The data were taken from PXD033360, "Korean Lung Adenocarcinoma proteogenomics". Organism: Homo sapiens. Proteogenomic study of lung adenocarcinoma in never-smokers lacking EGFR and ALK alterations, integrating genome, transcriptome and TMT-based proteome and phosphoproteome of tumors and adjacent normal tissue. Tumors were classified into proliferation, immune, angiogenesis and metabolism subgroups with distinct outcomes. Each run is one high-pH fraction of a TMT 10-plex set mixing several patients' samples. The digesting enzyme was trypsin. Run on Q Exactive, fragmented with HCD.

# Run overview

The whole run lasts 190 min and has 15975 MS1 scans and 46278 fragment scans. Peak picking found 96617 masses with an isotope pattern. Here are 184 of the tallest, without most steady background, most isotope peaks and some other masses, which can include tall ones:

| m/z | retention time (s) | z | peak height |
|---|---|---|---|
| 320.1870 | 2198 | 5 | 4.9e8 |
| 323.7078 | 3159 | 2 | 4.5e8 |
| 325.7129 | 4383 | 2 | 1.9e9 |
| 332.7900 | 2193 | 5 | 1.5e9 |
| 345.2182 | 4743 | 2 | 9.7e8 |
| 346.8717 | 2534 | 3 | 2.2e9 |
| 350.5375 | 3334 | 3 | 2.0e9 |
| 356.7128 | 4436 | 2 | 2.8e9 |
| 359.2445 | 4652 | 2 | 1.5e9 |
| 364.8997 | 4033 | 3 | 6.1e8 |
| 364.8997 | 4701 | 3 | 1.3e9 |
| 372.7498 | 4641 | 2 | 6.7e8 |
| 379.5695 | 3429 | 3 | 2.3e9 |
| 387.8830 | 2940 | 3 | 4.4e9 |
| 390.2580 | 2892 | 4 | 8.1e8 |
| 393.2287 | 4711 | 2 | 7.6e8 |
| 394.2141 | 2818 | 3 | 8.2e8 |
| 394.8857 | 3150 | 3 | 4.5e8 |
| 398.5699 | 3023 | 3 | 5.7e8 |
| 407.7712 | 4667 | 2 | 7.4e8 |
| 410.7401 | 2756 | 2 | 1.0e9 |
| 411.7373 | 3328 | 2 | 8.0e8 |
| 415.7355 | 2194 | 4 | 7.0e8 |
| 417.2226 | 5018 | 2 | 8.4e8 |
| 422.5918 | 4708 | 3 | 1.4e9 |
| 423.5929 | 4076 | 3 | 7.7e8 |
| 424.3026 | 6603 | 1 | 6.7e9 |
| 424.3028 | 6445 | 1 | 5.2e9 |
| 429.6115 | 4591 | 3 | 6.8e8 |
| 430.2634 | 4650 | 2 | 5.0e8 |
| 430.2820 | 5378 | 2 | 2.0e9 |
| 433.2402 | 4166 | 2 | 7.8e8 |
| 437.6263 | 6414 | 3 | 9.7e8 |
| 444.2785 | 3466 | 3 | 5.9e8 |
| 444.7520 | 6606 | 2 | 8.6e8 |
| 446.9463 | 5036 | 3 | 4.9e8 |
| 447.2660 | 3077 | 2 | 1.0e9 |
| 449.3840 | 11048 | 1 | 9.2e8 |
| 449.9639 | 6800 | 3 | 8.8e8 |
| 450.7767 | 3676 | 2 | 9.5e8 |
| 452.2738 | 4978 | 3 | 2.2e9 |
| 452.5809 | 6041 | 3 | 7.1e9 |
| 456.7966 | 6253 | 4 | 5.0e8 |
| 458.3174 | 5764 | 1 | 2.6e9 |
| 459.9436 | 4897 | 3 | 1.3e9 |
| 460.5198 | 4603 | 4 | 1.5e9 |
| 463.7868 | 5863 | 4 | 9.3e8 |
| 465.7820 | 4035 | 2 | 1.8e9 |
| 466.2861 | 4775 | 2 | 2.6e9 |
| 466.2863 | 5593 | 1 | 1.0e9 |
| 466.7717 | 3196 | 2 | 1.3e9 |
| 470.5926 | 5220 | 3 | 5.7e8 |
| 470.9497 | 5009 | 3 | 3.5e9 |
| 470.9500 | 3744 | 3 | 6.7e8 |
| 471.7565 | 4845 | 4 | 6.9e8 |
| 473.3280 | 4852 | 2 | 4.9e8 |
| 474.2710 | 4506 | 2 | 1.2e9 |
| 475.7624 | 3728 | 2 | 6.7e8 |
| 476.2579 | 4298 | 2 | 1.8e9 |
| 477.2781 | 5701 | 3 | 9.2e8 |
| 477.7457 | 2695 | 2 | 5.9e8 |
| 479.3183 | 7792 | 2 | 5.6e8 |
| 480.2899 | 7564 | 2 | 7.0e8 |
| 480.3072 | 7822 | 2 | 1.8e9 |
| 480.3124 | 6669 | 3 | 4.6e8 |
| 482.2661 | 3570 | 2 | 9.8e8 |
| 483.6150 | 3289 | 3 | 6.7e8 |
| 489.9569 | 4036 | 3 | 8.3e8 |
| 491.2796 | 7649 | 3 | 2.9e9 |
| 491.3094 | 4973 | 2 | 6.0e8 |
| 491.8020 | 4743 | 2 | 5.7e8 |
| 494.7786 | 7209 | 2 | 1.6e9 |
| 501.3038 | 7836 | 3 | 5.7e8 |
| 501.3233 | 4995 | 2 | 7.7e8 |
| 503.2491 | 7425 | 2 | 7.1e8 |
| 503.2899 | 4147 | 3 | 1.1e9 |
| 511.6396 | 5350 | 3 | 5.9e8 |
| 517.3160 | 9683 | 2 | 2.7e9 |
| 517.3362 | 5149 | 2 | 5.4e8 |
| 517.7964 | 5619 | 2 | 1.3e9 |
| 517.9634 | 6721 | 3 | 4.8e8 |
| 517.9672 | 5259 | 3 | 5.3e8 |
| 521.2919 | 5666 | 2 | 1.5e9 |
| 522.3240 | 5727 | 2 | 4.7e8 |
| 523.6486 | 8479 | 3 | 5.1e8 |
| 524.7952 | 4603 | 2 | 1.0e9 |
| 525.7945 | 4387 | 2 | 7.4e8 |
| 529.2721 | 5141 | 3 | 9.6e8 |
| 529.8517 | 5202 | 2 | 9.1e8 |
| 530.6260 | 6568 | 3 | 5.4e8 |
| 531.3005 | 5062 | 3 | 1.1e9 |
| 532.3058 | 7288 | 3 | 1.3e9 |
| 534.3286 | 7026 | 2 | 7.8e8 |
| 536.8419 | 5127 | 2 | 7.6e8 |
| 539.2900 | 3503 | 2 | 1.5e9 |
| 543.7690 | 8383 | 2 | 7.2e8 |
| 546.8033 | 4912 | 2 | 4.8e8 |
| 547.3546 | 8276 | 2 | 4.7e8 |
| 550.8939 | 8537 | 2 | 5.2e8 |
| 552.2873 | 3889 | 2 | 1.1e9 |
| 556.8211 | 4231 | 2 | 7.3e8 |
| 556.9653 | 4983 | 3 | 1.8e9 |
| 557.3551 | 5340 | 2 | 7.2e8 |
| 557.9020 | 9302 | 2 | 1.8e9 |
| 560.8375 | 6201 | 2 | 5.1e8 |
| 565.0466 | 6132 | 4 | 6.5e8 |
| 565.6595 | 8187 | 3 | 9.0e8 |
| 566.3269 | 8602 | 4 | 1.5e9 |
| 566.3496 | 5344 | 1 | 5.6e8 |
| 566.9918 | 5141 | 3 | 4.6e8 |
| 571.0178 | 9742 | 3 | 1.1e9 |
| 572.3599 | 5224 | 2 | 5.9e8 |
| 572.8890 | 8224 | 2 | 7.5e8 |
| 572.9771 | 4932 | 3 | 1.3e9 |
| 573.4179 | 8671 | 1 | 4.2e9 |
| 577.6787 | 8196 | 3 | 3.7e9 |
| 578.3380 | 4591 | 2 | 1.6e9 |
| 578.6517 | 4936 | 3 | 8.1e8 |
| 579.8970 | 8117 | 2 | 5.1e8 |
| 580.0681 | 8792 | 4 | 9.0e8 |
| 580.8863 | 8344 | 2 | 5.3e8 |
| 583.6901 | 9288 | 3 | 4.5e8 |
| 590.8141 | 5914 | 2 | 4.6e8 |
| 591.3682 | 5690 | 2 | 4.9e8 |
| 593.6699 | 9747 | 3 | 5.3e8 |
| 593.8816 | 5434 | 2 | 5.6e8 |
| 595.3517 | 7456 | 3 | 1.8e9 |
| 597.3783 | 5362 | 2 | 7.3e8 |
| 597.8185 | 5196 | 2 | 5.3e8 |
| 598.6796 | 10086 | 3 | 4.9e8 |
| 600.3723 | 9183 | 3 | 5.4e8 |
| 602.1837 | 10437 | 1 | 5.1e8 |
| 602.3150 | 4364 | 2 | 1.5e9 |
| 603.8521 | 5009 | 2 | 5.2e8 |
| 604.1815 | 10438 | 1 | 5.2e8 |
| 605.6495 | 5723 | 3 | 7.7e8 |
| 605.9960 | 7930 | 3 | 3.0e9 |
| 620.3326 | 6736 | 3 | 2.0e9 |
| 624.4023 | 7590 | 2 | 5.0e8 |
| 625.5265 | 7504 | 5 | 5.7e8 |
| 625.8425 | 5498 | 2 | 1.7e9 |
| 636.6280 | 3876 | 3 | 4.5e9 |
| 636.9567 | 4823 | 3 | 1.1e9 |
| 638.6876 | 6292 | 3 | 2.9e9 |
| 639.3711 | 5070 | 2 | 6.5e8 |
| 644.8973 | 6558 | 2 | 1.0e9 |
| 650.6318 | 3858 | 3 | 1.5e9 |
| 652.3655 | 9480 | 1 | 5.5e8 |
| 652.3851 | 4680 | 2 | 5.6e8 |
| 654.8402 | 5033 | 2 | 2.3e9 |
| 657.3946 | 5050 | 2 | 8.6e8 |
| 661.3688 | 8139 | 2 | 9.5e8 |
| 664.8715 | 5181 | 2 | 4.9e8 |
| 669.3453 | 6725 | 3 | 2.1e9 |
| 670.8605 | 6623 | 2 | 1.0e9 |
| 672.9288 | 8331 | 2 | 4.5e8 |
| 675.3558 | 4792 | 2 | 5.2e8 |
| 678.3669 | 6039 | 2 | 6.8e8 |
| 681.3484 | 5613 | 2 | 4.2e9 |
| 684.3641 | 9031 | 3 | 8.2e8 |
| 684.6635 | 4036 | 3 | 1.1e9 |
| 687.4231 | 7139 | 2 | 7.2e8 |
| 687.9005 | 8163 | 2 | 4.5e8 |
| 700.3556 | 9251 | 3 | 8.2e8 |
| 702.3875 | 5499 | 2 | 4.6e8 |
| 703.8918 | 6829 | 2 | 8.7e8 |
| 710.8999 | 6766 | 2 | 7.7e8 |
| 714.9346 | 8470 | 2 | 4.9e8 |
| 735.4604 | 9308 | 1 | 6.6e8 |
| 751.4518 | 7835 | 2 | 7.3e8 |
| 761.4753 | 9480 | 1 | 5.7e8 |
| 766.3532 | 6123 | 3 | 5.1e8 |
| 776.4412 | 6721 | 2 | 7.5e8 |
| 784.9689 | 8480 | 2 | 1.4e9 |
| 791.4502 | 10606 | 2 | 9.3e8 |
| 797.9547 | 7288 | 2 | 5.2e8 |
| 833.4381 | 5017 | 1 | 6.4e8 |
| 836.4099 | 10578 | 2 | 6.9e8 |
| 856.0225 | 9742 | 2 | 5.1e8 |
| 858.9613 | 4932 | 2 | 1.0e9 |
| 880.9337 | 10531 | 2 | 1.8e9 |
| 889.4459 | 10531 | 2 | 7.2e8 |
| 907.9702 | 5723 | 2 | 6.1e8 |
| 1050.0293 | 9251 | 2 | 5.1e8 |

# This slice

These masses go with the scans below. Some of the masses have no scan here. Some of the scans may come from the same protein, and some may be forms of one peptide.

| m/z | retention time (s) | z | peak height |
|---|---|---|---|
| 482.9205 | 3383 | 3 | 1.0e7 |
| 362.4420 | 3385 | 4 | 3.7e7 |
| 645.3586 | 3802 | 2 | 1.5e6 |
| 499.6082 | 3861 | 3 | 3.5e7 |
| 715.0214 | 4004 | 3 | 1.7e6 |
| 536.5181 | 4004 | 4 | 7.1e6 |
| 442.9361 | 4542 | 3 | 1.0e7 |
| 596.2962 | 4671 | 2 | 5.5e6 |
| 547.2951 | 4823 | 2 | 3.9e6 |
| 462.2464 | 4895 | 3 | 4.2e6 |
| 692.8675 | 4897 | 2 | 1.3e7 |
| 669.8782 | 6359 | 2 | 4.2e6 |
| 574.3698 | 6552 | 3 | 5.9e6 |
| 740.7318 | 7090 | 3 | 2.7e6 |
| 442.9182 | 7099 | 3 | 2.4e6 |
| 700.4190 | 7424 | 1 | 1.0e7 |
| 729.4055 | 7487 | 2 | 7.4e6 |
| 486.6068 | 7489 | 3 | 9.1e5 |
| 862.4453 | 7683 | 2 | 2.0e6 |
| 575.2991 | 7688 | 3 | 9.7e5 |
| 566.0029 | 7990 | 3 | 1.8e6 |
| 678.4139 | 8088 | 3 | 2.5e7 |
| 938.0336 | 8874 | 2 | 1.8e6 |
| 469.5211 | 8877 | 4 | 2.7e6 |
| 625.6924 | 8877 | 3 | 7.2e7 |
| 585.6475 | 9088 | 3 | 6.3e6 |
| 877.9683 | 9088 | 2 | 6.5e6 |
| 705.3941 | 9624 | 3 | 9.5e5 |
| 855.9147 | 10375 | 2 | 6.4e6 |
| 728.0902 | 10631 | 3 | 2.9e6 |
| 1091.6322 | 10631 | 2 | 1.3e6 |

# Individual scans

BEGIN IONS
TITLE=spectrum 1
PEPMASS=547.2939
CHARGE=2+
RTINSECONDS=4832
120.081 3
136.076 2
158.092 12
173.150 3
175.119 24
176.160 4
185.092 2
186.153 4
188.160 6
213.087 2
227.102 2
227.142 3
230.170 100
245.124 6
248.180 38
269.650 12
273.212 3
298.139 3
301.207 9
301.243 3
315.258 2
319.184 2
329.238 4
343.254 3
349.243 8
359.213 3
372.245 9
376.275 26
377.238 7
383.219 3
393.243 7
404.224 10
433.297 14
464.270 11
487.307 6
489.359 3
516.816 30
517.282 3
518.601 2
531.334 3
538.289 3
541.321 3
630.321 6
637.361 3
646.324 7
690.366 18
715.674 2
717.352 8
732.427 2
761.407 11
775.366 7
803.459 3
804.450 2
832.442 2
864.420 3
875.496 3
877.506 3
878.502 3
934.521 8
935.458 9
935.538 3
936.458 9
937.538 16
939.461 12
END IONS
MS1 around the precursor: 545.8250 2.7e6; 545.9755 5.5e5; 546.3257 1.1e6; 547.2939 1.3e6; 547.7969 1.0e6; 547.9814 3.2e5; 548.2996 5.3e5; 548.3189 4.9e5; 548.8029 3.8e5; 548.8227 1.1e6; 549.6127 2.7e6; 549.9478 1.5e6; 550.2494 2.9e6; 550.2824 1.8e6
Hits:
1. [TMT6plex]-FSPEAASR (0.85)
Source protein: Suppressor of tumorigenicity 7 protein (ST7, Q9NRC1)
Annotation:
m/z 175.12: y1
m/z 404.22: y4
m/z 630.32: y6
m/z 717.35: y7
m/z 377.24: b1
m/z 464.27: b2
m/z 690.37: b4
m/z 761.41: b5
m/z 832.44: b6
m/z 158.09: y1-NH3
m/z 245.12: y2-NH3
m/z 349.24: a1
m/z 804.45: a6
m/z 538.29: parent-H2O++
m/z 298.14: int(PEA)
m/z 120.08: immonium F
m/z 230.17: tag ion

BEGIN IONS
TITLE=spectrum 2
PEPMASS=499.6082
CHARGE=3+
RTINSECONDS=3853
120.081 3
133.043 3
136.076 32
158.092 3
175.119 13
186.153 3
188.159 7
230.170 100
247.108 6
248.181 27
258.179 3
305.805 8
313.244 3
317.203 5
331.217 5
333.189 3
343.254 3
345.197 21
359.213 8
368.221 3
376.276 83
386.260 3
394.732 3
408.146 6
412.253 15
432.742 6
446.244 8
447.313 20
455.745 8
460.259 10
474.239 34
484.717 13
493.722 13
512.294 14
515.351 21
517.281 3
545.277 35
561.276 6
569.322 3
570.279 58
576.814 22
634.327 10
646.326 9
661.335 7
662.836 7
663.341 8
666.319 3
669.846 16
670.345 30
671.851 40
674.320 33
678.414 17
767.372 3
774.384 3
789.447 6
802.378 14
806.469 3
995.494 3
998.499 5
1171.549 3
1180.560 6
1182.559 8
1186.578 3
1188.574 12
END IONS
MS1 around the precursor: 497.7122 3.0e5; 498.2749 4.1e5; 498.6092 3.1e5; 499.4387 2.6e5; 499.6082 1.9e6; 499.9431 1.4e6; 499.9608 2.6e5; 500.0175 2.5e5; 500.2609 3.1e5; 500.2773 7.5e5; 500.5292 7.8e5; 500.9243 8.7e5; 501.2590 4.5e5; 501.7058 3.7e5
Hits:
1. [TMT6plex]-DEAEQYRK[TMT6plex] (0.99)
Source protein: Splicing factor 3B subunit 1 (SF3B1, O75533)
Annotation:
m/z 376.28: y1
m/z 412.25: y4++
m/z 512.29: y6++
m/z 576.81: y7++
m/z 345.20: b1
m/z 474.24: b2
m/z 545.28: b3
m/z 674.32: b4
m/z 802.38: b5
m/z 561.28: b7++
m/z 515.35: y2-NH3
m/z 258.18: y2-NH3++
m/z 678.41: y3-NH3
m/z 806.47: y4-NH3
m/z 317.20: a1
m/z 446.24: a2
m/z 517.28: a3
m/z 646.33: a4
m/z 774.38: a5
m/z 136.08: immonium Y
m/z 230.17: tag ion

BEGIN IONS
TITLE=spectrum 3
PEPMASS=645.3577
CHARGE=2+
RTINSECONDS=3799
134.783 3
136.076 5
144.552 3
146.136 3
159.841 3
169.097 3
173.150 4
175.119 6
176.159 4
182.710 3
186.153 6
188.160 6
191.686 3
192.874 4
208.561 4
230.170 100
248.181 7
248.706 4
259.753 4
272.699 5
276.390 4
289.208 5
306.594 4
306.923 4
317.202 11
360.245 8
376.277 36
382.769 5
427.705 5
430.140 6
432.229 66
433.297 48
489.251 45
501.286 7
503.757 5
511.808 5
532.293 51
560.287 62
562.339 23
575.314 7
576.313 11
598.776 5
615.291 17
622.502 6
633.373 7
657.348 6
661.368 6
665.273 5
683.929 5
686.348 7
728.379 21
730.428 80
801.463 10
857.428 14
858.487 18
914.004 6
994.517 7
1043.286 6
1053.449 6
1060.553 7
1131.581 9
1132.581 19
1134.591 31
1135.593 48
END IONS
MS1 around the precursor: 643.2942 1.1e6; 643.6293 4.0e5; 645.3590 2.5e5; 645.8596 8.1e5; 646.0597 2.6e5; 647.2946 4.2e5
Hits:
1. [TMT6plex]-SDGAPAEGK[TMT6plex] (0.99)
Source protein: THO complex subunit 5 (THOC5, Q13769)
Annotation:
m/z 376.28: y1
m/z 433.30: y2
m/z 562.34: y3
m/z 633.37: y4
m/z 730.43: y5
m/z 801.46: y6
m/z 858.49: y7
m/z 317.20: b1
m/z 432.23: b2
m/z 489.25: b3
m/z 560.29: b4
m/z 728.38: b6
m/z 857.43: b7
m/z 289.21: a1
m/z 532.29: a4
m/z 169.10: int(AP)
m/z 230.17: tag ion

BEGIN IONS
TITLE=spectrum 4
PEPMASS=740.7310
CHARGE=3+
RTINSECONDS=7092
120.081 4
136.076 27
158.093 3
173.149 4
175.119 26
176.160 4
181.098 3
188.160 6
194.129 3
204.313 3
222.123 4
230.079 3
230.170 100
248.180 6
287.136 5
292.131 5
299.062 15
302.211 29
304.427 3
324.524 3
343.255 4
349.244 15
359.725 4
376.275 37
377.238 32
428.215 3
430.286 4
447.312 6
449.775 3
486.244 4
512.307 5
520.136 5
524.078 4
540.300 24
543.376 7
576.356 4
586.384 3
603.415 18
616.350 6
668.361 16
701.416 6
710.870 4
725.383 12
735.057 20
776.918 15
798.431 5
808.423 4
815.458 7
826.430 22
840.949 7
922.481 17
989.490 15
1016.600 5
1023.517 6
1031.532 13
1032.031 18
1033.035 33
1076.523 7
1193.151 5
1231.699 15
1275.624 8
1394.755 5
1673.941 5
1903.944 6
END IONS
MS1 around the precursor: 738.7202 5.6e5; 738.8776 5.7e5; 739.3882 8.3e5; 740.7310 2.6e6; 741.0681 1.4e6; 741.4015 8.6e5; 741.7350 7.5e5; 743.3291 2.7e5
Hits:
1. [TMT6plex]-FYQGTYSQALNDAK[TMT6plex]R (0.99)
Source protein: FAS-associated factor 2 (FAF2, Q96CS3)
Annotation:
m/z 175.12: y1
m/z 603.42: y3
m/z 302.21: y3++
m/z 359.73: y4++
m/z 1016.60: y7
m/z 1231.70: y9
m/z 616.35: y9++
m/z 1394.76: y10
m/z 776.92: y12++
m/z 840.95: y13++
m/z 922.48: y14++
m/z 377.24: b1
m/z 540.30: b2
m/z 668.36: b3
m/z 725.38: b4
m/z 826.43: b5
m/z 989.49: b6
m/z 1076.52: b7
m/z 1275.62: b9
m/z 158.09: y1-NH3
m/z 586.38: y3-NH3
m/z 701.42: y4-NH3
m/z 815.46: y5-NH3
m/z 808.42: b5-H2O
m/z 349.24: a1
m/z 512.31: a2
m/z 798.43: a5
m/z 735.06: parent-NH3+++
m/z 230.08: int(ND)
m/z 287.14: int(QGT)
m/z 292.13: int(YQ)
m/z 120.08: immonium F
m/z 136.08: immonium Y
m/z 230.17: tag ion

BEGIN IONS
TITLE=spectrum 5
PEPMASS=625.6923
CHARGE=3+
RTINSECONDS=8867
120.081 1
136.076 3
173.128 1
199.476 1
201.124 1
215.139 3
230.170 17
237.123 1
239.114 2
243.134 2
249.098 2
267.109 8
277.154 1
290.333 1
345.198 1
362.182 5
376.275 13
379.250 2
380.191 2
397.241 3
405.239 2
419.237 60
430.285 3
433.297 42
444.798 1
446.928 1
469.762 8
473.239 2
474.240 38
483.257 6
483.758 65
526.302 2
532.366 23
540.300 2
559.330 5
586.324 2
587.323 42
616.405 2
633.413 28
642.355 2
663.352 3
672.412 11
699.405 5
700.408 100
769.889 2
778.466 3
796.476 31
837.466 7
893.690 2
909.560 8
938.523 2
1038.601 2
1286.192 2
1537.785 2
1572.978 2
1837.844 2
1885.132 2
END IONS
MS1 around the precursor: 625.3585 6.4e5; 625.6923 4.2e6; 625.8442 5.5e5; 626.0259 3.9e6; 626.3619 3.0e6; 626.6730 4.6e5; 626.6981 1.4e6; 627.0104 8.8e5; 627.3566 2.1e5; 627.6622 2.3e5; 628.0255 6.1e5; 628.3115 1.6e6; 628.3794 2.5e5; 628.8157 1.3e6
Hits:
1. [TMT6plex]-EDLIHEIYTVGK[TMT6plex] (0.98)
Source protein: Large ribosomal subunit protein uL30 (RPL7, P18124)
Annotation:
m/z 376.28: y1
m/z 433.30: y2
m/z 532.37: y3
m/z 633.41: y4
m/z 796.48: y5
m/z 909.56: y6
m/z 1038.60: y7
m/z 474.24: b2
m/z 587.32: b3
m/z 700.41: b4
m/z 837.47: b5
m/z 419.24: b5++
m/z 483.76: b6++
m/z 540.30: b7++
m/z 778.47: y5-H2O
m/z 663.35: b9-H2O++
m/z 559.33: a3
m/z 672.41: a4
m/z 173.13: int(TV-CO)
m/z 201.12: int(TV)
m/z 215.14: int(EI-CO)
m/z 239.11: int(HE-CO)
m/z 243.13: int(EI)
m/z 249.10: int(HE-H2O)
m/z 267.11: int(HE)
m/z 277.15: int(IY)
m/z 362.18: int(IHE-H2O)
m/z 380.19: int(IHE)
m/z 136.08: immonium Y
m/z 230.17: tag ion

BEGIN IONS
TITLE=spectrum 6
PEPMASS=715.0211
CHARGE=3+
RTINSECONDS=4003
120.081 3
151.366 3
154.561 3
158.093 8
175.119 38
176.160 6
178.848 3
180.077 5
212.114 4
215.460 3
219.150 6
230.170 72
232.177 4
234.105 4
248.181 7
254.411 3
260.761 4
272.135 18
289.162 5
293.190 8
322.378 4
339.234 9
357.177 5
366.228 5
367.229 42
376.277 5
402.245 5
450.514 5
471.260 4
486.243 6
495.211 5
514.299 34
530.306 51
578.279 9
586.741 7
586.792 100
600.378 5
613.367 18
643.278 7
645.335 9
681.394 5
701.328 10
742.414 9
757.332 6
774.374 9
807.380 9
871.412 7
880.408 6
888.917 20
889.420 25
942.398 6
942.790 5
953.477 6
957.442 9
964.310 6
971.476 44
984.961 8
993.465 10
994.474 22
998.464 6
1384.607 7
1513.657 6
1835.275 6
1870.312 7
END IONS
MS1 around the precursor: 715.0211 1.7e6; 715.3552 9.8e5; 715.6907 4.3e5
Hits:
1. [TMT6plex]-HFVEGGDAGNREDQINR (0.99)
Source protein: Large ribosomal subunit protein uL30 (RPL7, P18124)
Annotation:
m/z 175.12: y1
m/z 289.16: y2
m/z 402.25: y3
m/z 530.31: y4
m/z 645.34: y5
m/z 774.37: y6
m/z 586.79: y10++
m/z 701.33: y13++
m/z 888.92: y16++
m/z 367.23: b1
m/z 514.30: b2
m/z 613.37: b3
m/z 742.41: b4
m/z 971.48: b7
m/z 486.24: b7++
m/z 807.38: b13++
m/z 871.41: b14++
m/z 158.09: y1-NH3
m/z 272.14: y2-NH3
m/z 578.28: y10-NH3++
m/z 1513.66: y14-NH3
m/z 757.33: y14-NH3++
m/z 880.41: y16-NH3++
m/z 953.48: b7-H2O
m/z 339.23: a1
m/z 357.18: int(DQI)
m/z 120.08: immonium F
m/z 230.17: tag ion
m/z 889.42: y16++ isotope

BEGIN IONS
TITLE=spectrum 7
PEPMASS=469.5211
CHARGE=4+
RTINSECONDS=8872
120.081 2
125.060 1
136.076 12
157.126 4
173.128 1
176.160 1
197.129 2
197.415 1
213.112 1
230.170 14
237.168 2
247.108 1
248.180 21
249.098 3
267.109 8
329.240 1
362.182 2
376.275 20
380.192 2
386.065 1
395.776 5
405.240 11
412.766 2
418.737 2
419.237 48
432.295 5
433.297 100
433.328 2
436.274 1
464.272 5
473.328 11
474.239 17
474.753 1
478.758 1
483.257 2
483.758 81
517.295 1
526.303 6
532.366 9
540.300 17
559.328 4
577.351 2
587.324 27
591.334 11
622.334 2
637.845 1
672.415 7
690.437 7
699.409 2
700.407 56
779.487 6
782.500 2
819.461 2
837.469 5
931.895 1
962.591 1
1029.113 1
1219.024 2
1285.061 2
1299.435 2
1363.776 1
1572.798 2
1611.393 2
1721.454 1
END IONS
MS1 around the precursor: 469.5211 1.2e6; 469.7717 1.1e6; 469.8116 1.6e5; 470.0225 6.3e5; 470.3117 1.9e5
Same neutral mass as scan 5, in a different charge state and at about the same time. The peaks in common include that scan's b4, b5, b5++, b6++, b7++, y1, y2 and y3.
Hits:
1. [TMT6plex]-EDLIHEIYTVGK[TMT6plex] (0.99)
Source protein: Large ribosomal subunit protein uL30 (RPL7, P18124)
Annotation:
m/z 376.28: y1
m/z 433.30: y2
m/z 532.37: y3
m/z 474.24: b2
m/z 587.32: b3
m/z 700.41: b4
m/z 837.47: b5
m/z 419.24: b5++
m/z 483.76: b6++
m/z 540.30: b7++
m/z 819.46: b5-H2O
m/z 474.75: b6-H2O++
m/z 559.33: a3
m/z 672.42: a4
m/z 249.10: int(HE-H2O)
m/z 267.11: int(HE)
m/z 362.18: int(IHE-H2O)
m/z 380.19: int(IHE)
m/z 136.08: immonium Y
m/z 230.17: tag ion

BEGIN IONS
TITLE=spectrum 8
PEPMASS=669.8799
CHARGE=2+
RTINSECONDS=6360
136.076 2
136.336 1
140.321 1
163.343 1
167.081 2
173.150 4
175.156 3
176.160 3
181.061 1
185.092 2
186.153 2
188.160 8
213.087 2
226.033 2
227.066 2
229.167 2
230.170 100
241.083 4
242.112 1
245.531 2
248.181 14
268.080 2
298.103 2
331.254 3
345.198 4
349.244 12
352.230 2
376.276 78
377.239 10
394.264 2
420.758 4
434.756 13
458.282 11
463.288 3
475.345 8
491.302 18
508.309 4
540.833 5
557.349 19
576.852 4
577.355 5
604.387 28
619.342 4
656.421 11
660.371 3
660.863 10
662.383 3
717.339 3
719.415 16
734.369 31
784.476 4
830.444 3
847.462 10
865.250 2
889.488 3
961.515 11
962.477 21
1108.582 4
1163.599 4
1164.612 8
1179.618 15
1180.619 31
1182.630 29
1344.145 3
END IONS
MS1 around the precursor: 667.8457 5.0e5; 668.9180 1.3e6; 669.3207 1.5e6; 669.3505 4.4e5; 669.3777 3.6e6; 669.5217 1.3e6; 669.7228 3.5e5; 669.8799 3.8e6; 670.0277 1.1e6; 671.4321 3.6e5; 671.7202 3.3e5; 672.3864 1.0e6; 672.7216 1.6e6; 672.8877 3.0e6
Hits:
1. [TMT6plex]-FNQDLDK[TMT6plex] at M+1 (0.98)
Source protein: Lipase member H (LIPH, Q8WWY8)
Annotation:
m/z 376.28: y1
m/z 491.30: y2
m/z 604.39: y3
m/z 719.42: y4
m/z 961.52: y6
m/z 377.24: b1
m/z 619.34: b3
m/z 734.37: b4
m/z 962.48: b6
m/z 830.44: y5-NH3
m/z 717.34: b4-NH3
m/z 349.24: a1
m/z 463.29: a2
m/z 660.37: parent-H2O++
m/z 660.86: parent-NH3++
m/z 230.17: tag ion

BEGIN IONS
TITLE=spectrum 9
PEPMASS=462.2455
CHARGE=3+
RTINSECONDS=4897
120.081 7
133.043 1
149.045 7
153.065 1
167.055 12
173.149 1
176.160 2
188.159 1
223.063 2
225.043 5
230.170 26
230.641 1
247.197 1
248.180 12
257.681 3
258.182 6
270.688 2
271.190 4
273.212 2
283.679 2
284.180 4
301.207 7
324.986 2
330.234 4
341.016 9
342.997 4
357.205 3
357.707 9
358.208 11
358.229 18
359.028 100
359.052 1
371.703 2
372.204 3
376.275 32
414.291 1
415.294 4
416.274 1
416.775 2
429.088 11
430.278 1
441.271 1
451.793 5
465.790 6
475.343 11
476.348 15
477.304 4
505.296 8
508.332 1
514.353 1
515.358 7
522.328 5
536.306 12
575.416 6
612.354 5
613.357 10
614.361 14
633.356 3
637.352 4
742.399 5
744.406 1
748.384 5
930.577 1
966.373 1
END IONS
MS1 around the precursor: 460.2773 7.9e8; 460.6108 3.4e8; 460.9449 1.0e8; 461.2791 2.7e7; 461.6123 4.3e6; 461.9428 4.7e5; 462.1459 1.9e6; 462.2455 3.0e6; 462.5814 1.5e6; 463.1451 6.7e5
Hits:
1. [TMT6plex]-QFQDTC[Carbamidomethyl]K[TMT6plex] (0.90)
Source protein: Serine/threonine-protein kinase TAO1 (TAOK1, Q7L7X3) (or a close relative)
Annotation:
m/z 376.28: y1
m/z 536.31: y2
m/z 637.35: y3
m/z 358.23: b1
m/z 505.30: b2
m/z 633.36: b3
m/z 748.38: b4
m/z 330.23: a1
m/z 477.30: a2
m/z 120.08: immonium F
m/z 133.04: immonium C(cam)
m/z 230.17: tag ion

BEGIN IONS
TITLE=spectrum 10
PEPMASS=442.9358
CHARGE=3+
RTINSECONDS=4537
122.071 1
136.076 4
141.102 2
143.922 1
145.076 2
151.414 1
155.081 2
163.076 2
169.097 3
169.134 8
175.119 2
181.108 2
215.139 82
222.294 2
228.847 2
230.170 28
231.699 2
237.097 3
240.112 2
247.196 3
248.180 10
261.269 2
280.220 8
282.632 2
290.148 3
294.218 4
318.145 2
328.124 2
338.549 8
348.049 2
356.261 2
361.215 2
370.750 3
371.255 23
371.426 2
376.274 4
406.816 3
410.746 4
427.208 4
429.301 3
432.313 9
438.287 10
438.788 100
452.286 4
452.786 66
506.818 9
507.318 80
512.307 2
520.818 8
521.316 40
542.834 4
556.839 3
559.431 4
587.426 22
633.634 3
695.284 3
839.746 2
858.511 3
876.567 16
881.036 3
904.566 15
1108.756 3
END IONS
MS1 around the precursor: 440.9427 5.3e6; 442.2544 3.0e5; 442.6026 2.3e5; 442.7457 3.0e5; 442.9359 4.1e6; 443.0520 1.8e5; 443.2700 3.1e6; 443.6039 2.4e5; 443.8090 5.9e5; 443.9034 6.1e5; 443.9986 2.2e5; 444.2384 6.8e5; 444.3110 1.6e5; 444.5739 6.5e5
Hits:
1. [TMT6plex]-K[TMT6plex]PGYHAPV (0.90)
Source protein: Splicing factor 3B subunit 1 (SF3B1, O75533)
Annotation:
m/z 215.14: y2
m/z 587.43: b1
m/z 294.22: b1++
m/z 371.26: b3++
m/z 904.57: b4
m/z 452.79: b4++
m/z 521.32: b5++
m/z 556.84: b6++
m/z 512.31: b5-H2O++
m/z 559.43: a1
m/z 876.57: a4
m/z 141.10: int(AP-CO)
m/z 155.08: int(PG)
m/z 169.10: int(AP)
m/z 318.15: int(PGY)
m/z 136.08: immonium Y
m/z 230.17: tag ion

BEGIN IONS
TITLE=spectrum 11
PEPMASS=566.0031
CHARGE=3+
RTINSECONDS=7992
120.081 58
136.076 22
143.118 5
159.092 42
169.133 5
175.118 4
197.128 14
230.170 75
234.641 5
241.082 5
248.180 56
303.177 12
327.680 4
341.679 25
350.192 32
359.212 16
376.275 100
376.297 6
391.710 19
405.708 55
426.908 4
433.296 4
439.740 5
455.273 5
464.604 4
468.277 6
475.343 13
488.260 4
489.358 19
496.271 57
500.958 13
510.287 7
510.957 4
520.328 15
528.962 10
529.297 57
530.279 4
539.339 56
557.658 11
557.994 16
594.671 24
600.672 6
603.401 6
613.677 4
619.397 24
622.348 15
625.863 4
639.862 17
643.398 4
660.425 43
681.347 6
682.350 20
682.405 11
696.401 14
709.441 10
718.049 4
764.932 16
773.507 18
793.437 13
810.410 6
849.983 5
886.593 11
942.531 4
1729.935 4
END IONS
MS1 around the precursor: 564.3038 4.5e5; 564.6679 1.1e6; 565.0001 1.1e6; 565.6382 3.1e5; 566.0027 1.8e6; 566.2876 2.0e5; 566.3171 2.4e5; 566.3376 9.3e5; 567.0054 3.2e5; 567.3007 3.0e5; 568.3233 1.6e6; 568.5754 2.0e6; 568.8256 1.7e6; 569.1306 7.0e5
Hits:
1. [TMT6plex]-EHWQLLGNLK[TMT6plex] (0.99)
Source protein: Run domain Beclin-1-interacting and cysteine-rich domain-containing protein (RUBCN, Q92622)
Annotation:
m/z 376.28: y1
m/z 489.36: y2
m/z 603.40: y3
m/z 660.43: y4
m/z 773.51: y5
m/z 886.59: y6
m/z 359.21: b1
m/z 496.27: b2
m/z 682.35: b3
m/z 341.68: b3++
m/z 810.41: b4
m/z 405.71: b4++
m/z 643.40: y4-NH3
m/z 468.28: a2
m/z 159.09: immonium W
m/z 230.17: tag ion

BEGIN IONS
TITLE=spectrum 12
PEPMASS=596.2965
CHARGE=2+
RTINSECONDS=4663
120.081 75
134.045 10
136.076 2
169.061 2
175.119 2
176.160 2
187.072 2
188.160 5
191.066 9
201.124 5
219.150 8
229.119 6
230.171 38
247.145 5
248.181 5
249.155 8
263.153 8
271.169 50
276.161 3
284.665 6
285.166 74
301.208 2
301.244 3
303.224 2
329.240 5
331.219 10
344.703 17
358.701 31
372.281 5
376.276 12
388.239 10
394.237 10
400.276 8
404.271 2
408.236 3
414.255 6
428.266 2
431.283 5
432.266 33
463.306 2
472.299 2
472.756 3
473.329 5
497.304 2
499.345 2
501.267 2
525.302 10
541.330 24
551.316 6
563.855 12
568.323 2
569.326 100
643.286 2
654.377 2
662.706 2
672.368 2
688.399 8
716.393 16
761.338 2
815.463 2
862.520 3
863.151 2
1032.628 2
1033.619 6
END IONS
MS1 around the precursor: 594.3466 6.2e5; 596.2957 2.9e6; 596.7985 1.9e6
Hits:
1. [TMT6plex]-TTHFVEGGD (0.99)
Source protein: Large ribosomal subunit protein uL30 (RPL7, P18124)
Annotation:
m/z 134.05: y1
m/z 191.07: y2
m/z 331.22: b1
m/z 432.27: b2
m/z 569.33: b3
m/z 716.39: b4
m/z 358.70: b4++
m/z 815.46: b5
m/z 408.24: b5++
m/z 472.76: b6++
m/z 501.27: b7++
m/z 414.26: b2-H2O
m/z 551.32: b3-H2O
m/z 303.22: a1
m/z 404.27: a2
m/z 541.33: a3
m/z 688.40: a4
m/z 169.06: int(EG-H2O)
m/z 187.07: int(EG)
m/z 201.12: int(VE-CO)
m/z 219.15: int(FV-CO)
m/z 229.12: int(VE)
m/z 247.15: int(FV)
m/z 120.08: immonium F
m/z 230.17: tag ion

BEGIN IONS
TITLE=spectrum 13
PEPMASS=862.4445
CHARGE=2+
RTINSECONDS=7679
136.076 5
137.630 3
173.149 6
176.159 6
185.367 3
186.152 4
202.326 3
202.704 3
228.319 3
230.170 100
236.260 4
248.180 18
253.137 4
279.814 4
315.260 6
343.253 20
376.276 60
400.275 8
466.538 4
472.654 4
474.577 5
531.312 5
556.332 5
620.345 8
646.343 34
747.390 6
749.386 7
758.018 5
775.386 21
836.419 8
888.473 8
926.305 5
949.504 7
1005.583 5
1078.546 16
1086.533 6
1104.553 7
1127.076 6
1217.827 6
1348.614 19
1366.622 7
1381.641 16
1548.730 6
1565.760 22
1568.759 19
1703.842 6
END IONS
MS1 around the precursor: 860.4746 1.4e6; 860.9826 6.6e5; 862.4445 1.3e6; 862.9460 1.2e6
Hits:
1. [TMT6plex]-LGMDELSEEDK[TMT6plex] (0.99)
Source protein: ATP synthase F(1) complex subunit beta, mitochondrial (ATP5F1B, P06576)
Annotation:
m/z 376.28: y1
m/z 620.35: y3
m/z 749.39: y4
m/z 836.42: y5
m/z 949.50: y6
m/z 1078.55: y7
m/z 1381.64: y10
m/z 343.25: b1
m/z 400.28: b2
m/z 531.31: b3
m/z 646.34: b4
m/z 775.39: b5
m/z 888.47: b6
m/z 1104.55: b8
m/z 1348.61: b10
m/z 1086.53: b8-H2O
m/z 315.26: a1
m/z 747.39: a5
m/z 230.17: tag ion

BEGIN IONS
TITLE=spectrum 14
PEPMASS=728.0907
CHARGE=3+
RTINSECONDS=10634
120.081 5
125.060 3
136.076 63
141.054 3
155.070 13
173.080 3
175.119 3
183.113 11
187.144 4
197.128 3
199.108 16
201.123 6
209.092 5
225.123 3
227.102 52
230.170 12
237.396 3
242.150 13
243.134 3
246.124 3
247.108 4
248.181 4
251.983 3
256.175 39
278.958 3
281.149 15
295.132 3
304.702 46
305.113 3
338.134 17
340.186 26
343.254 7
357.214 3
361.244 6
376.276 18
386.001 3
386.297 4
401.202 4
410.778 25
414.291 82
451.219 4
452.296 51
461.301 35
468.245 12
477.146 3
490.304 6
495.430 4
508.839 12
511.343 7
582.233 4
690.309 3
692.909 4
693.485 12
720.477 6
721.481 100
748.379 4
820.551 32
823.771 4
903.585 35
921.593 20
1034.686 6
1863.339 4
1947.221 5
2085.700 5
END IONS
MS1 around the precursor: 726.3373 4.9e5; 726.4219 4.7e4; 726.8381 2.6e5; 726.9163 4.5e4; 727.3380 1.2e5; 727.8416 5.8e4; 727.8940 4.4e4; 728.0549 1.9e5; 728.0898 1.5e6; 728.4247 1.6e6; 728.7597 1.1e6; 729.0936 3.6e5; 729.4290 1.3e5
Hits:
1. [TMT6plex]-LAPPLVTLLSAEPELQYV (0.99)
Source protein: AP-1 complex subunit beta-1 (AP1B1, Q10567)
Annotation:
m/z 281.15: y2
m/z 343.25: b1
m/z 414.29: b2
m/z 511.34: b3
m/z 721.48: b5
m/z 820.55: b6
m/z 921.59: b7
m/z 1034.69: b8
m/z 903.59: b7-H2O
m/z 386.30: a2
m/z 693.49: a5
m/z 183.11: int(VT-H2O)
m/z 199.11: int(EP-CO)
m/z 201.12: int(VT)
m/z 209.09: int(EP-H2O)
m/z 225.12: int(EL-H2O)
m/z 227.10: int(EP)
m/z 242.15: int(LQ)
m/z 243.13: int(EL)
m/z 340.19: int(PEL)
m/z 401.20: int(LSAE)
m/z 468.25: int(PELQ)
m/z 136.08: immonium Y
m/z 230.17: tag ion

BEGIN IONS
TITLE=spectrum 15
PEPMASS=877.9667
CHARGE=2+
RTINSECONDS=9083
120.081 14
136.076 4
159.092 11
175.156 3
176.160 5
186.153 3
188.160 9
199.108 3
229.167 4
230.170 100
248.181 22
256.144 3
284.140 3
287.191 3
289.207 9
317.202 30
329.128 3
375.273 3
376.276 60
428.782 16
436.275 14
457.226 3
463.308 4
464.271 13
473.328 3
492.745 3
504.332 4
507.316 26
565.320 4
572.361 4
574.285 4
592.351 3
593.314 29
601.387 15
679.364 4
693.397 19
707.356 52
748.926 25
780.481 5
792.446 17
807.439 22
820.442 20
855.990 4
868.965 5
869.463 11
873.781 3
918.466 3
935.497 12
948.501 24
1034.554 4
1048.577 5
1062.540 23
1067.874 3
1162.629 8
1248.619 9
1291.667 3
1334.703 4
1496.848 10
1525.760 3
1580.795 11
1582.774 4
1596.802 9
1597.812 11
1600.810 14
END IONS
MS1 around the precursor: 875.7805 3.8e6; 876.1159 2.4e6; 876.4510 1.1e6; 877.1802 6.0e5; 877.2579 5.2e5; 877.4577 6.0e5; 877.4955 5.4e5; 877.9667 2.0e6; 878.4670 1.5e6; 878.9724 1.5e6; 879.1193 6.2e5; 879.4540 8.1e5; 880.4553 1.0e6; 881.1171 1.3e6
Hits:
1. [TMT6plex]-SFENIQNWMK[TMT6plex] (0.99)
Source protein: Ras-related protein Rab-13 (RAB13, P51153)
Annotation:
m/z 376.28: y1
m/z 507.32: y2
m/z 693.40: y3
m/z 807.44: y4
m/z 935.50: y5
m/z 1048.58: y6
m/z 1162.63: y7
m/z 1291.67: y8
m/z 317.20: b1
m/z 464.27: b2
m/z 593.31: b3
m/z 707.36: b4
m/z 820.44: b5
m/z 948.50: b6
m/z 1062.54: b7
m/z 1248.62: b8
m/z 918.47: y5-NH3
m/z 289.21: a1
m/z 436.28: a2
m/z 565.32: a3
m/z 679.36: a4
m/z 792.45: a5
m/z 1034.55: a7
m/z 868.97: parent-H2O++
m/z 869.46: parent-NH3++
m/z 120.08: immonium F
m/z 159.09: immonium W
m/z 230.17: tag ion

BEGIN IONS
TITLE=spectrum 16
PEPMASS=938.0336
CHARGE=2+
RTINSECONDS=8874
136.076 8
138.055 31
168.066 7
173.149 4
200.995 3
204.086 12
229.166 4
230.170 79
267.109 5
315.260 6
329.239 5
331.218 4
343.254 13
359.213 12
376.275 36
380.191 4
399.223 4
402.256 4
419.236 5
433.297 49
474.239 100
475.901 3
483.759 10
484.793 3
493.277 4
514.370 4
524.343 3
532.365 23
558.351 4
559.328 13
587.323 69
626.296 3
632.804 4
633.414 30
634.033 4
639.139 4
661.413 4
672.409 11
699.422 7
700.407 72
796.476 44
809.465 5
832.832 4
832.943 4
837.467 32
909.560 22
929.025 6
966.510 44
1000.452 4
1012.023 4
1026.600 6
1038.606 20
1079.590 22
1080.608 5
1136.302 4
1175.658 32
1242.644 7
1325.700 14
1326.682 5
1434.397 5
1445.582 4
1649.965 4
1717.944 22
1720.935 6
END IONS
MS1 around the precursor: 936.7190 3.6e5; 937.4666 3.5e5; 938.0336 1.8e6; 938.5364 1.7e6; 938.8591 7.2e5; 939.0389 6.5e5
The same neutral mass as scan 5, in a different charge state and at about the same time. Recurring here: that scan's b6++, y1, y2, y3, y4, y5, y6 and y7.
Hits:
1. [TMT6plex]-EDLIHEIYTVGK[TMT6plex] (0.99)
Source protein: Large ribosomal subunit protein uL30 (RPL7, P18124)
Annotation:
m/z 376.28: y1
m/z 433.30: y2
m/z 532.37: y3
m/z 633.41: y4
m/z 796.48: y5
m/z 909.56: y6
m/z 1038.61: y7
m/z 1175.66: y8
m/z 359.21: b1
m/z 474.24: b2
m/z 587.32: b3
m/z 700.41: b4
m/z 837.47: b5
m/z 966.51: b6
m/z 483.76: b6++
m/z 1079.59: b7
m/z 1242.64: b8
m/z 1325.70: b9-H2O
m/z 331.22: a1
m/z 559.33: a3
m/z 672.41: a4
m/z 929.03: parent-H2O++
m/z 267.11: int(HE)
m/z 380.19: int(IHE)
m/z 493.28: int(LIHE)
m/z 136.08: immonium Y
m/z 230.17: tag ion

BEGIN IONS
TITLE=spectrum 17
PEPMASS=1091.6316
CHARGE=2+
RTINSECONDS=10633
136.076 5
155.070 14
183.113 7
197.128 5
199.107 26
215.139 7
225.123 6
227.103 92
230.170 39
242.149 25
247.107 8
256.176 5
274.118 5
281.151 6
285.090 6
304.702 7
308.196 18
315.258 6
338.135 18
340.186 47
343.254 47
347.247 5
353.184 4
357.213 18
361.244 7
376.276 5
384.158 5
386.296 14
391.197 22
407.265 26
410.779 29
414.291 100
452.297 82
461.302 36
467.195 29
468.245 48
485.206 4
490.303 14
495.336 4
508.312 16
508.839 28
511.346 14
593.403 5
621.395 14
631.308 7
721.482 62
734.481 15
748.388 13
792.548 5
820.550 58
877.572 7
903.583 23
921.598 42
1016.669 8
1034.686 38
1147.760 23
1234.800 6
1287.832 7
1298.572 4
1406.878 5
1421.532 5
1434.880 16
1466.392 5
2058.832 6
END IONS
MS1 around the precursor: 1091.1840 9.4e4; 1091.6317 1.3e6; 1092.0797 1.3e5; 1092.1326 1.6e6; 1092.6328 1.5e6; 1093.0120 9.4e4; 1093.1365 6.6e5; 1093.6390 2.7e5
The same neutral mass as scan 14, in a different charge state and at about the same time. Recurring here: scan 14's b1, b2, b3, b5, b6, b7, b8 and y2.
Hits:
1. [TMT6plex]-LAPPLVTLLSAEPELQYV (0.99)
Source protein: AP-1 complex subunit beta-1 (AP1B1, Q10567)
Annotation:
m/z 281.15: y2
m/z 748.39: y6
m/z 343.25: b1
m/z 414.29: b2
m/z 511.35: b3
m/z 721.48: b5
m/z 820.55: b6
m/z 921.60: b7
m/z 1034.69: b8
m/z 1147.76: b9
m/z 1234.80: b10
m/z 1434.88: b12
m/z 391.20: y3-H2O
m/z 903.58: b7-H2O
m/z 1016.67: b8-H2O
m/z 1287.83: b11-H2O
m/z 315.26: a1
m/z 386.30: a2
m/z 1406.88: a12
m/z 308.20: int(PPL)
m/z 340.19: int(PEL)
m/z 407.27: int(PPLV)
m/z 468.25: int(PELQ)
m/z 508.31: int(PPLVT)
m/z 621.40: int(PPLVTL)
m/z 631.31: int(PELQY)
m/z 136.08: immonium Y
m/z 230.17: tag ion

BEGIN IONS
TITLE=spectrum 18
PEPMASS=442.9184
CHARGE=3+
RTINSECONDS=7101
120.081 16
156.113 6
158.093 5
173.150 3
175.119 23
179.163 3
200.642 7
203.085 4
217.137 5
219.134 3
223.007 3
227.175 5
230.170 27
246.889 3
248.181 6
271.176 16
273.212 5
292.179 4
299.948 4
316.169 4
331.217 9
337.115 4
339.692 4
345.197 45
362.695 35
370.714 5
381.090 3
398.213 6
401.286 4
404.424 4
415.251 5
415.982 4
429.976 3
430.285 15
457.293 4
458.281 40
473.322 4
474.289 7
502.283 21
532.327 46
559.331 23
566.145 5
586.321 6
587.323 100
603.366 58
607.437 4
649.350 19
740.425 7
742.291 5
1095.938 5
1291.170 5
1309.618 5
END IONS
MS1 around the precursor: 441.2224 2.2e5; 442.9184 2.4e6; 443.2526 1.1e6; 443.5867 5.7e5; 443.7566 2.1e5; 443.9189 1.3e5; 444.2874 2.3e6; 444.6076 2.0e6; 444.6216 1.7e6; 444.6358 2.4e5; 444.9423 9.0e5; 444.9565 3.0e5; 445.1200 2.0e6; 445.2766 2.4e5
Hits:
1. [TMT6plex]-DLEHAMLLR (0.99)
Source protein: Serine/threonine-protein kinase TAO1 (TAOK1, Q7L7X3)
Annotation:
m/z 175.12: y1
m/z 401.29: y3
m/z 532.33: y4
m/z 603.37: y5
m/z 740.43: y6
m/z 370.71: y6++
m/z 345.20: b1
m/z 458.28: b2
m/z 587.32: b3
m/z 362.70: b4++
m/z 398.21: b5++
m/z 158.09: y1-NH3
m/z 271.18: y2-NH3
m/z 430.29: a2
m/z 559.33: a3
m/z 203.09: int(AM)
m/z 227.18: int(LL)
m/z 316.17: int(AML)
m/z 230.17: tag ion

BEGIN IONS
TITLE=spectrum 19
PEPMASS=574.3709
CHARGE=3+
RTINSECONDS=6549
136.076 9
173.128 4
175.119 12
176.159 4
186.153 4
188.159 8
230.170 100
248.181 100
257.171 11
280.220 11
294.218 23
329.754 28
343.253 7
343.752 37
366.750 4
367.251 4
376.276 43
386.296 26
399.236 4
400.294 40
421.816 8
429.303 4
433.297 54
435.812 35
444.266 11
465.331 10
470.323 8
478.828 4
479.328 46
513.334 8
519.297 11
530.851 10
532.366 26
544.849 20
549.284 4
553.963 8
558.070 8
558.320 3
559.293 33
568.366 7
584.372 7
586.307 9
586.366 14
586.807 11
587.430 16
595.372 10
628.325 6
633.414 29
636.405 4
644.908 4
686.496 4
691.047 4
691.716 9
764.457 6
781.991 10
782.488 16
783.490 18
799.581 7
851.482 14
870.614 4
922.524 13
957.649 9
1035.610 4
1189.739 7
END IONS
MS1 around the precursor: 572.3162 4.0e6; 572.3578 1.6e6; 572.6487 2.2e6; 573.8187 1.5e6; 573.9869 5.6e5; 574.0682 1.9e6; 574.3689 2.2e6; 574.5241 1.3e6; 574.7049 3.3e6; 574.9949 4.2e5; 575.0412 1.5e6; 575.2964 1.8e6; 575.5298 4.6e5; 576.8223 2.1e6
Hits:
1. [TMT6plex]-K[TMT6plex]VIASMTVGK[TMT6plex] (0.99)
Source protein: AP-1 complex subunit beta-1 (AP1B1, Q10567)
Annotation:
m/z 376.28: y1
m/z 433.30: y2
m/z 532.37: y3
m/z 633.41: y4
m/z 764.46: y5
m/z 851.48: y6
m/z 922.52: y7
m/z 1035.61: y8
m/z 587.43: b1
m/z 294.22: b1++
m/z 686.50: b2
m/z 343.75: b2++
m/z 799.58: b3
m/z 400.29: b3++
m/z 870.61: b4
m/z 435.81: b4++
m/z 957.65: b5
m/z 479.33: b5++
m/z 544.85: b6++
m/z 1189.74: b7
m/z 595.37: b7++
m/z 644.91: b8++
m/z 470.32: b5-H2O++
m/z 586.37: b7-H2O++
m/z 568.37: parent-H2O+++
m/z 230.17: tag ion

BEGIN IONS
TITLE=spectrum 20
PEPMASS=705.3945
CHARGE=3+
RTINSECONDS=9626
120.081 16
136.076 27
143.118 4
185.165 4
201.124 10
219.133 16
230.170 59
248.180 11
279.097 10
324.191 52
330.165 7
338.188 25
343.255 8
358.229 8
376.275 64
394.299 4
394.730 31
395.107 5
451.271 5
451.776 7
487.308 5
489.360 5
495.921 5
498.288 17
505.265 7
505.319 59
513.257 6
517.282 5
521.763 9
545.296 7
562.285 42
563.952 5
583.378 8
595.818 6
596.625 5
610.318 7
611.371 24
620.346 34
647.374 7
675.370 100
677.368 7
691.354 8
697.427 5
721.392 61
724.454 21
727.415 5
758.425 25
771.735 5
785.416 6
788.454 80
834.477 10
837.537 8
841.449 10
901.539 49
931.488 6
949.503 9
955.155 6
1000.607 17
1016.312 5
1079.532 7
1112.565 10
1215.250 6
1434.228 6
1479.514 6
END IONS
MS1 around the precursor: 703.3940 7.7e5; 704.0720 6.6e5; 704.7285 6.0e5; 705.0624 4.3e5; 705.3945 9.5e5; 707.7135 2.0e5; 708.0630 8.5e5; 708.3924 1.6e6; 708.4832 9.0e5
Hits:
1. [TMT6plex]-GAM[Oxidation]GIILVYDITDEK[TMT6plex] at M+2 (0.99)
Source protein: Ras-related protein Rab-13 (RAB13, P51153)
Annotation:
m/z 376.28: y1
m/z 505.32: y2
m/z 620.35: y3
m/z 721.39: y4
m/z 834.48: y5
m/z 949.50: y6
m/z 1112.57: y7
m/z 358.23: b2
m/z 505.27: b3
m/z 562.29: b4
m/z 675.37: b5
m/z 788.45: b6
m/z 901.54: b7
m/z 1000.61: b8
m/z 487.31: y2-H2O
m/z 931.49: y6-H2O
m/z 498.29: b4-CH4SO
m/z 611.37: b5-CH4SO
m/z 724.45: b6-CH4SO
m/z 837.54: b7-CH4SO
m/z 647.37: a5
m/z 279.10: int(YD)
m/z 330.17: int(DIT)
m/z 136.08: immonium Y
m/z 230.17: tag ion

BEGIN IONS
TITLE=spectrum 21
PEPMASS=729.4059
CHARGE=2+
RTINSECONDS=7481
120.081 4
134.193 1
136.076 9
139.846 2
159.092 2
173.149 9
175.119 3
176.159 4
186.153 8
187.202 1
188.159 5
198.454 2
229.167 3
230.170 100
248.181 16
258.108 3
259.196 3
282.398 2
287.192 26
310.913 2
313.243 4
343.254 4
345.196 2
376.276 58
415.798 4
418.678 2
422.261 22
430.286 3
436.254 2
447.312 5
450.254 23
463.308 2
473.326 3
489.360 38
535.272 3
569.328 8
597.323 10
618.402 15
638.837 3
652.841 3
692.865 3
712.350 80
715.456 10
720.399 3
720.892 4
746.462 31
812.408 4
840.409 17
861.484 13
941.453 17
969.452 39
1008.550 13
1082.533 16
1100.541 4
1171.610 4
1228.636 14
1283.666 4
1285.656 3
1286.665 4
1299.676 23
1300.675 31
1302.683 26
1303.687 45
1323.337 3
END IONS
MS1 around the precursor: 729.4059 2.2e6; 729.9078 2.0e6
Hits:
1. [TMT6plex]-GYFDQELK[TMT6plex] (0.99)
Source protein: Large ribosomal subunit protein mL49 (MRPL49, Q13405)
Annotation:
m/z 376.28: y1
m/z 489.36: y2
m/z 618.40: y3
m/z 746.46: y4
m/z 861.48: y5
m/z 1008.55: y6
m/z 1171.61: y7
m/z 287.19: b1
m/z 450.25: b2
m/z 597.32: b3
m/z 712.35: b4
m/z 840.41: b5
m/z 969.45: b6
m/z 1082.53: b7
m/z 259.20: a1
m/z 422.26: a2
m/z 569.33: a3
m/z 812.41: a5
m/z 941.45: a6
m/z 720.40: parent-H2O++
m/z 720.89: parent-NH3++
m/z 258.11: int(QE)
m/z 120.08: immonium F
m/z 136.08: immonium Y
m/z 230.17: tag ion

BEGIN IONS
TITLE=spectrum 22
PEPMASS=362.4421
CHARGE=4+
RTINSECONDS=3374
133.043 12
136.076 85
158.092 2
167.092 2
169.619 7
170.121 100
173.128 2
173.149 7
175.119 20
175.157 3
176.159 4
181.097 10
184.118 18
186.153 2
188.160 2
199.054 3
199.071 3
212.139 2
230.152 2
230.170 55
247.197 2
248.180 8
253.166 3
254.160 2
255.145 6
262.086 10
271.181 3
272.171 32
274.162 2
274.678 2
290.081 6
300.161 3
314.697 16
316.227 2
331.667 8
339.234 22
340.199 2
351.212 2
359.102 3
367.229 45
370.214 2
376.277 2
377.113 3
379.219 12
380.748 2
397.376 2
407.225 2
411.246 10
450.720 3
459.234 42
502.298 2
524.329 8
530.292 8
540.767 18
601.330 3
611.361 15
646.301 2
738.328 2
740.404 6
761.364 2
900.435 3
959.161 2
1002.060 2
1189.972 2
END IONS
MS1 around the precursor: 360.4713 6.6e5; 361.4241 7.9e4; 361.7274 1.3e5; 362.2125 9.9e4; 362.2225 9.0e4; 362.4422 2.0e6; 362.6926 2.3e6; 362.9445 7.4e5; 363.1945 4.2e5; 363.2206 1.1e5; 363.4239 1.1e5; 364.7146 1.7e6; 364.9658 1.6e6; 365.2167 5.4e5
Hits:
1. [TMT6plex]-HYC[Carbamidomethyl]ESLRPR (0.99)
Source protein: LIM and cysteine-rich domains protein 1 (LMCD1, Q9NZU5)
Annotation:
m/z 175.12: y1
m/z 272.17: y2
m/z 271.18: y4++
m/z 314.70: y5++
m/z 379.22: y6++
m/z 459.23: y7++
m/z 540.77: y8++
m/z 367.23: b1
m/z 184.12: b1++
m/z 530.29: b2
m/z 158.09: y1-NH3
m/z 254.16: y2-H2O
m/z 255.15: y2-NH3
m/z 411.25: y3-NH3
m/z 524.33: y4-NH3
m/z 611.36: y5-NH3
m/z 740.40: y6-NH3
m/z 370.21: y6-H2O++
m/z 900.44: y7-NH3
m/z 450.72: y7-NH3++
m/z 339.23: a1
m/z 502.30: a2
m/z 262.09: int(C[Carbamidomethyl]E-CO)
m/z 290.08: int(C[Carbamidomethyl]E)
m/z 359.10: int(C[Carbamidomethyl]ES-H2O)
m/z 377.11: int(C[Carbamidomethyl]ES)
m/z 133.04: immonium C(cam)
m/z 136.08: immonium Y
m/z 230.17: tag ion

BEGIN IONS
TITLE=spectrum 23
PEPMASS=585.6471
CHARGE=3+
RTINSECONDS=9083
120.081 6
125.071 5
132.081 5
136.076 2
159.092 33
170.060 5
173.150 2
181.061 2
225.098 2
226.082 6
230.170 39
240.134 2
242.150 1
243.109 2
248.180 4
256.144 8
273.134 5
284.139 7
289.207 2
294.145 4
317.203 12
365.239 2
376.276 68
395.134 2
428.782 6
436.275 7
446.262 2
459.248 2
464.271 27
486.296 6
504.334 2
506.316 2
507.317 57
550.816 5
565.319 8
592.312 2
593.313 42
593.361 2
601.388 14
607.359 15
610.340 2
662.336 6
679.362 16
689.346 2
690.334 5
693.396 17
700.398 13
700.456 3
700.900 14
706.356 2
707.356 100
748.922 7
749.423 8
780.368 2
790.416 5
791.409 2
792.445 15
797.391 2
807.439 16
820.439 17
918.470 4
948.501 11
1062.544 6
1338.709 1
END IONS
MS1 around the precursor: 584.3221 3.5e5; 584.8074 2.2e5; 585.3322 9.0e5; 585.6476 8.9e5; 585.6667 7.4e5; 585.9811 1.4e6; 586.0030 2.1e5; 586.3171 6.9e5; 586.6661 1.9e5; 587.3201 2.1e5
The same neutral mass as scan 15, in a different charge state and at about the same time. The peaks in common include that scan's b4, b5, b6, b7, y1, y2, y3 and y4.
Hits:
1. [TMT6plex]-SFENIQNWMK[TMT6plex] (0.99)
Source protein: Ras-related protein Rab-13 (RAB13, P51153)
Annotation:
m/z 376.28: y1
m/z 507.32: y2
m/z 693.40: y3
m/z 807.44: y4
m/z 317.20: b1
m/z 464.27: b2
m/z 593.31: b3
m/z 707.36: b4
m/z 820.44: b5
m/z 948.50: b6
m/z 1062.54: b7
m/z 790.42: y4-NH3
m/z 918.47: y5-NH3
m/z 446.26: b2-H2O
m/z 689.35: b4-H2O
m/z 690.33: b4-NH3
m/z 289.21: a1
m/z 436.28: a2
m/z 565.32: a3
m/z 679.36: a4
m/z 792.45: a5
m/z 242.15: int(IQ)
m/z 243.11: int(QN)
m/z 120.08: immonium F
m/z 159.09: immonium W
m/z 230.17: tag ion

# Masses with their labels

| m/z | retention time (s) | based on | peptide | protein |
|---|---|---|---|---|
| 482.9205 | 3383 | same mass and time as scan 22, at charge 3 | [TMT6plex]-HYC[Carbamidomethyl]ESLRPR | LMCD1 |
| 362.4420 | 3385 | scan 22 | [TMT6plex]-HYC[Carbamidomethyl]ESLRPR | LMCD1 |
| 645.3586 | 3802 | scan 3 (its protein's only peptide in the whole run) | [TMT6plex]-SDGAPAEGK[TMT6plex] | THOC5 (rests on one peptide) |
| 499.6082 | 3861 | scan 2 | [TMT6plex]-DEAEQYRK[TMT6plex] | SF3B1 |
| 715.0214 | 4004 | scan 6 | [TMT6plex]-HFVEGGDAGNREDQINR | RPL7 |
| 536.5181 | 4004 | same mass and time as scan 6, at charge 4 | [TMT6plex]-HFVEGGDAGNREDQINR | RPL7 |
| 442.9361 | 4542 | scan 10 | [TMT6plex]-K[TMT6plex]PGYHAPV | SF3B1 |
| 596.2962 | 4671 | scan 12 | [TMT6plex]-TTHFVEGGD | RPL7 |
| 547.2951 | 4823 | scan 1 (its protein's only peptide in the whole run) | [TMT6plex]-FSPEAASR | ST7 (rests on one peptide) |
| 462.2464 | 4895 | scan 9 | [TMT6plex]-QFQDTC[Carbamidomethyl]K[TMT6plex] | TAOK1 (or a close relative) |
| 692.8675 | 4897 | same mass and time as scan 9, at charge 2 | [TMT6plex]-QFQDTC[Carbamidomethyl]K[TMT6plex] | TAOK1 (or a close relative) |
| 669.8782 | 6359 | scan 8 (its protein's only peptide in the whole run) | [TMT6plex]-FNQDLDK[TMT6plex] at M+1 | LIPH (rests on one peptide) |
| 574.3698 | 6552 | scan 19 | [TMT6plex]-K[TMT6plex]VIASMTVGK[TMT6plex] | AP1B1 |
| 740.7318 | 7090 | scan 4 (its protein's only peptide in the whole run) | [TMT6plex]-FYQGTYSQALNDAK[TMT6plex]R | FAF2 (rests on one peptide) |
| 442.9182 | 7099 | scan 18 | [TMT6plex]-DLEHAMLLR | TAOK1 |
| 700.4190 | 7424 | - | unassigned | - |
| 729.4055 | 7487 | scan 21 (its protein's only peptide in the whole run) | [TMT6plex]-GYFDQELK[TMT6plex] | MRPL49 (rests on one peptide) |
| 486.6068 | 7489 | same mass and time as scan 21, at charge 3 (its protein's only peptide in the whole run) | [TMT6plex]-GYFDQELK[TMT6plex] | MRPL49 (rests on one peptide) |
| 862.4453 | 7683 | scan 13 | [TMT6plex]-LGMDELSEEDK[TMT6plex] | ATP5F1B |
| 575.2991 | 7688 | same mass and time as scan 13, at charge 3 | [TMT6plex]-LGMDELSEEDK[TMT6plex] | ATP5F1B |
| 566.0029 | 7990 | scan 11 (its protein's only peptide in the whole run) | [TMT6plex]-EHWQLLGNLK[TMT6plex] | RUBCN (rests on one peptide) |
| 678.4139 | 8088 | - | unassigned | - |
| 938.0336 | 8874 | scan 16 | [TMT6plex]-EDLIHEIYTVGK[TMT6plex] | RPL7 |
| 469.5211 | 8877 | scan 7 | [TMT6plex]-EDLIHEIYTVGK[TMT6plex] | RPL7 |
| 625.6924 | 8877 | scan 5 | [TMT6plex]-EDLIHEIYTVGK[TMT6plex] | RPL7 |
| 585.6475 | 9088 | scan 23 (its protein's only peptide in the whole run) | [TMT6plex]-SFENIQNWMK[TMT6plex] | RAB13 (rests on one peptide) |
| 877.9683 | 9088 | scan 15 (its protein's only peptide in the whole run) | [TMT6plex]-SFENIQNWMK[TMT6plex] | RAB13 (rests on one peptide) |
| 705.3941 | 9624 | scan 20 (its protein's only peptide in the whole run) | [TMT6plex]-GAM[Oxidation]GIILVYDITDEK[TMT6plex] at M+2 | RAB13 (rests on one peptide) |
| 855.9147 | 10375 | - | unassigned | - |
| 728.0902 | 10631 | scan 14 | [TMT6plex]-LAPPLVTLLSAEPELQYV | AP1B1 |
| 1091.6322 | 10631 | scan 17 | [TMT6plex]-LAPPLVTLLSAEPELQYV | AP1B1 |

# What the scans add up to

- Scans 2 and 10: 2 peptides of Splicing factor 3B subunit 1 (SF3B1, O75533). These scans cover residues 81-88 and 859-866 of its 1304 residues.
- Scans 5, 6, 7, 12 and 16: 3 peptides of Large ribosomal subunit protein uL30 (RPL7, P18124). These scans cover residues 188-199 and 224-242 of its 248 residues.
- Scans 9 and 18: 2 peptides of Serine/threonine-protein kinase TAO1 (TAOK1, Q7L7X3). These scans cover residues 646-654 and 725-731 of its 1001 residues. 1 of the peptides could also come from a close relative.
- Scans 14, 17 and 19: 2 peptides of AP-1 complex subunit beta-1 (AP1B1, Q10567). These scans cover residues 36-45 and 284-301 of its 949 residues.
- Scans 15, 20 and 23: 2 peptides of Ras-related protein Rab-13 (RAB13, P51153). These scans cover residues 80-104 of its 203 residues.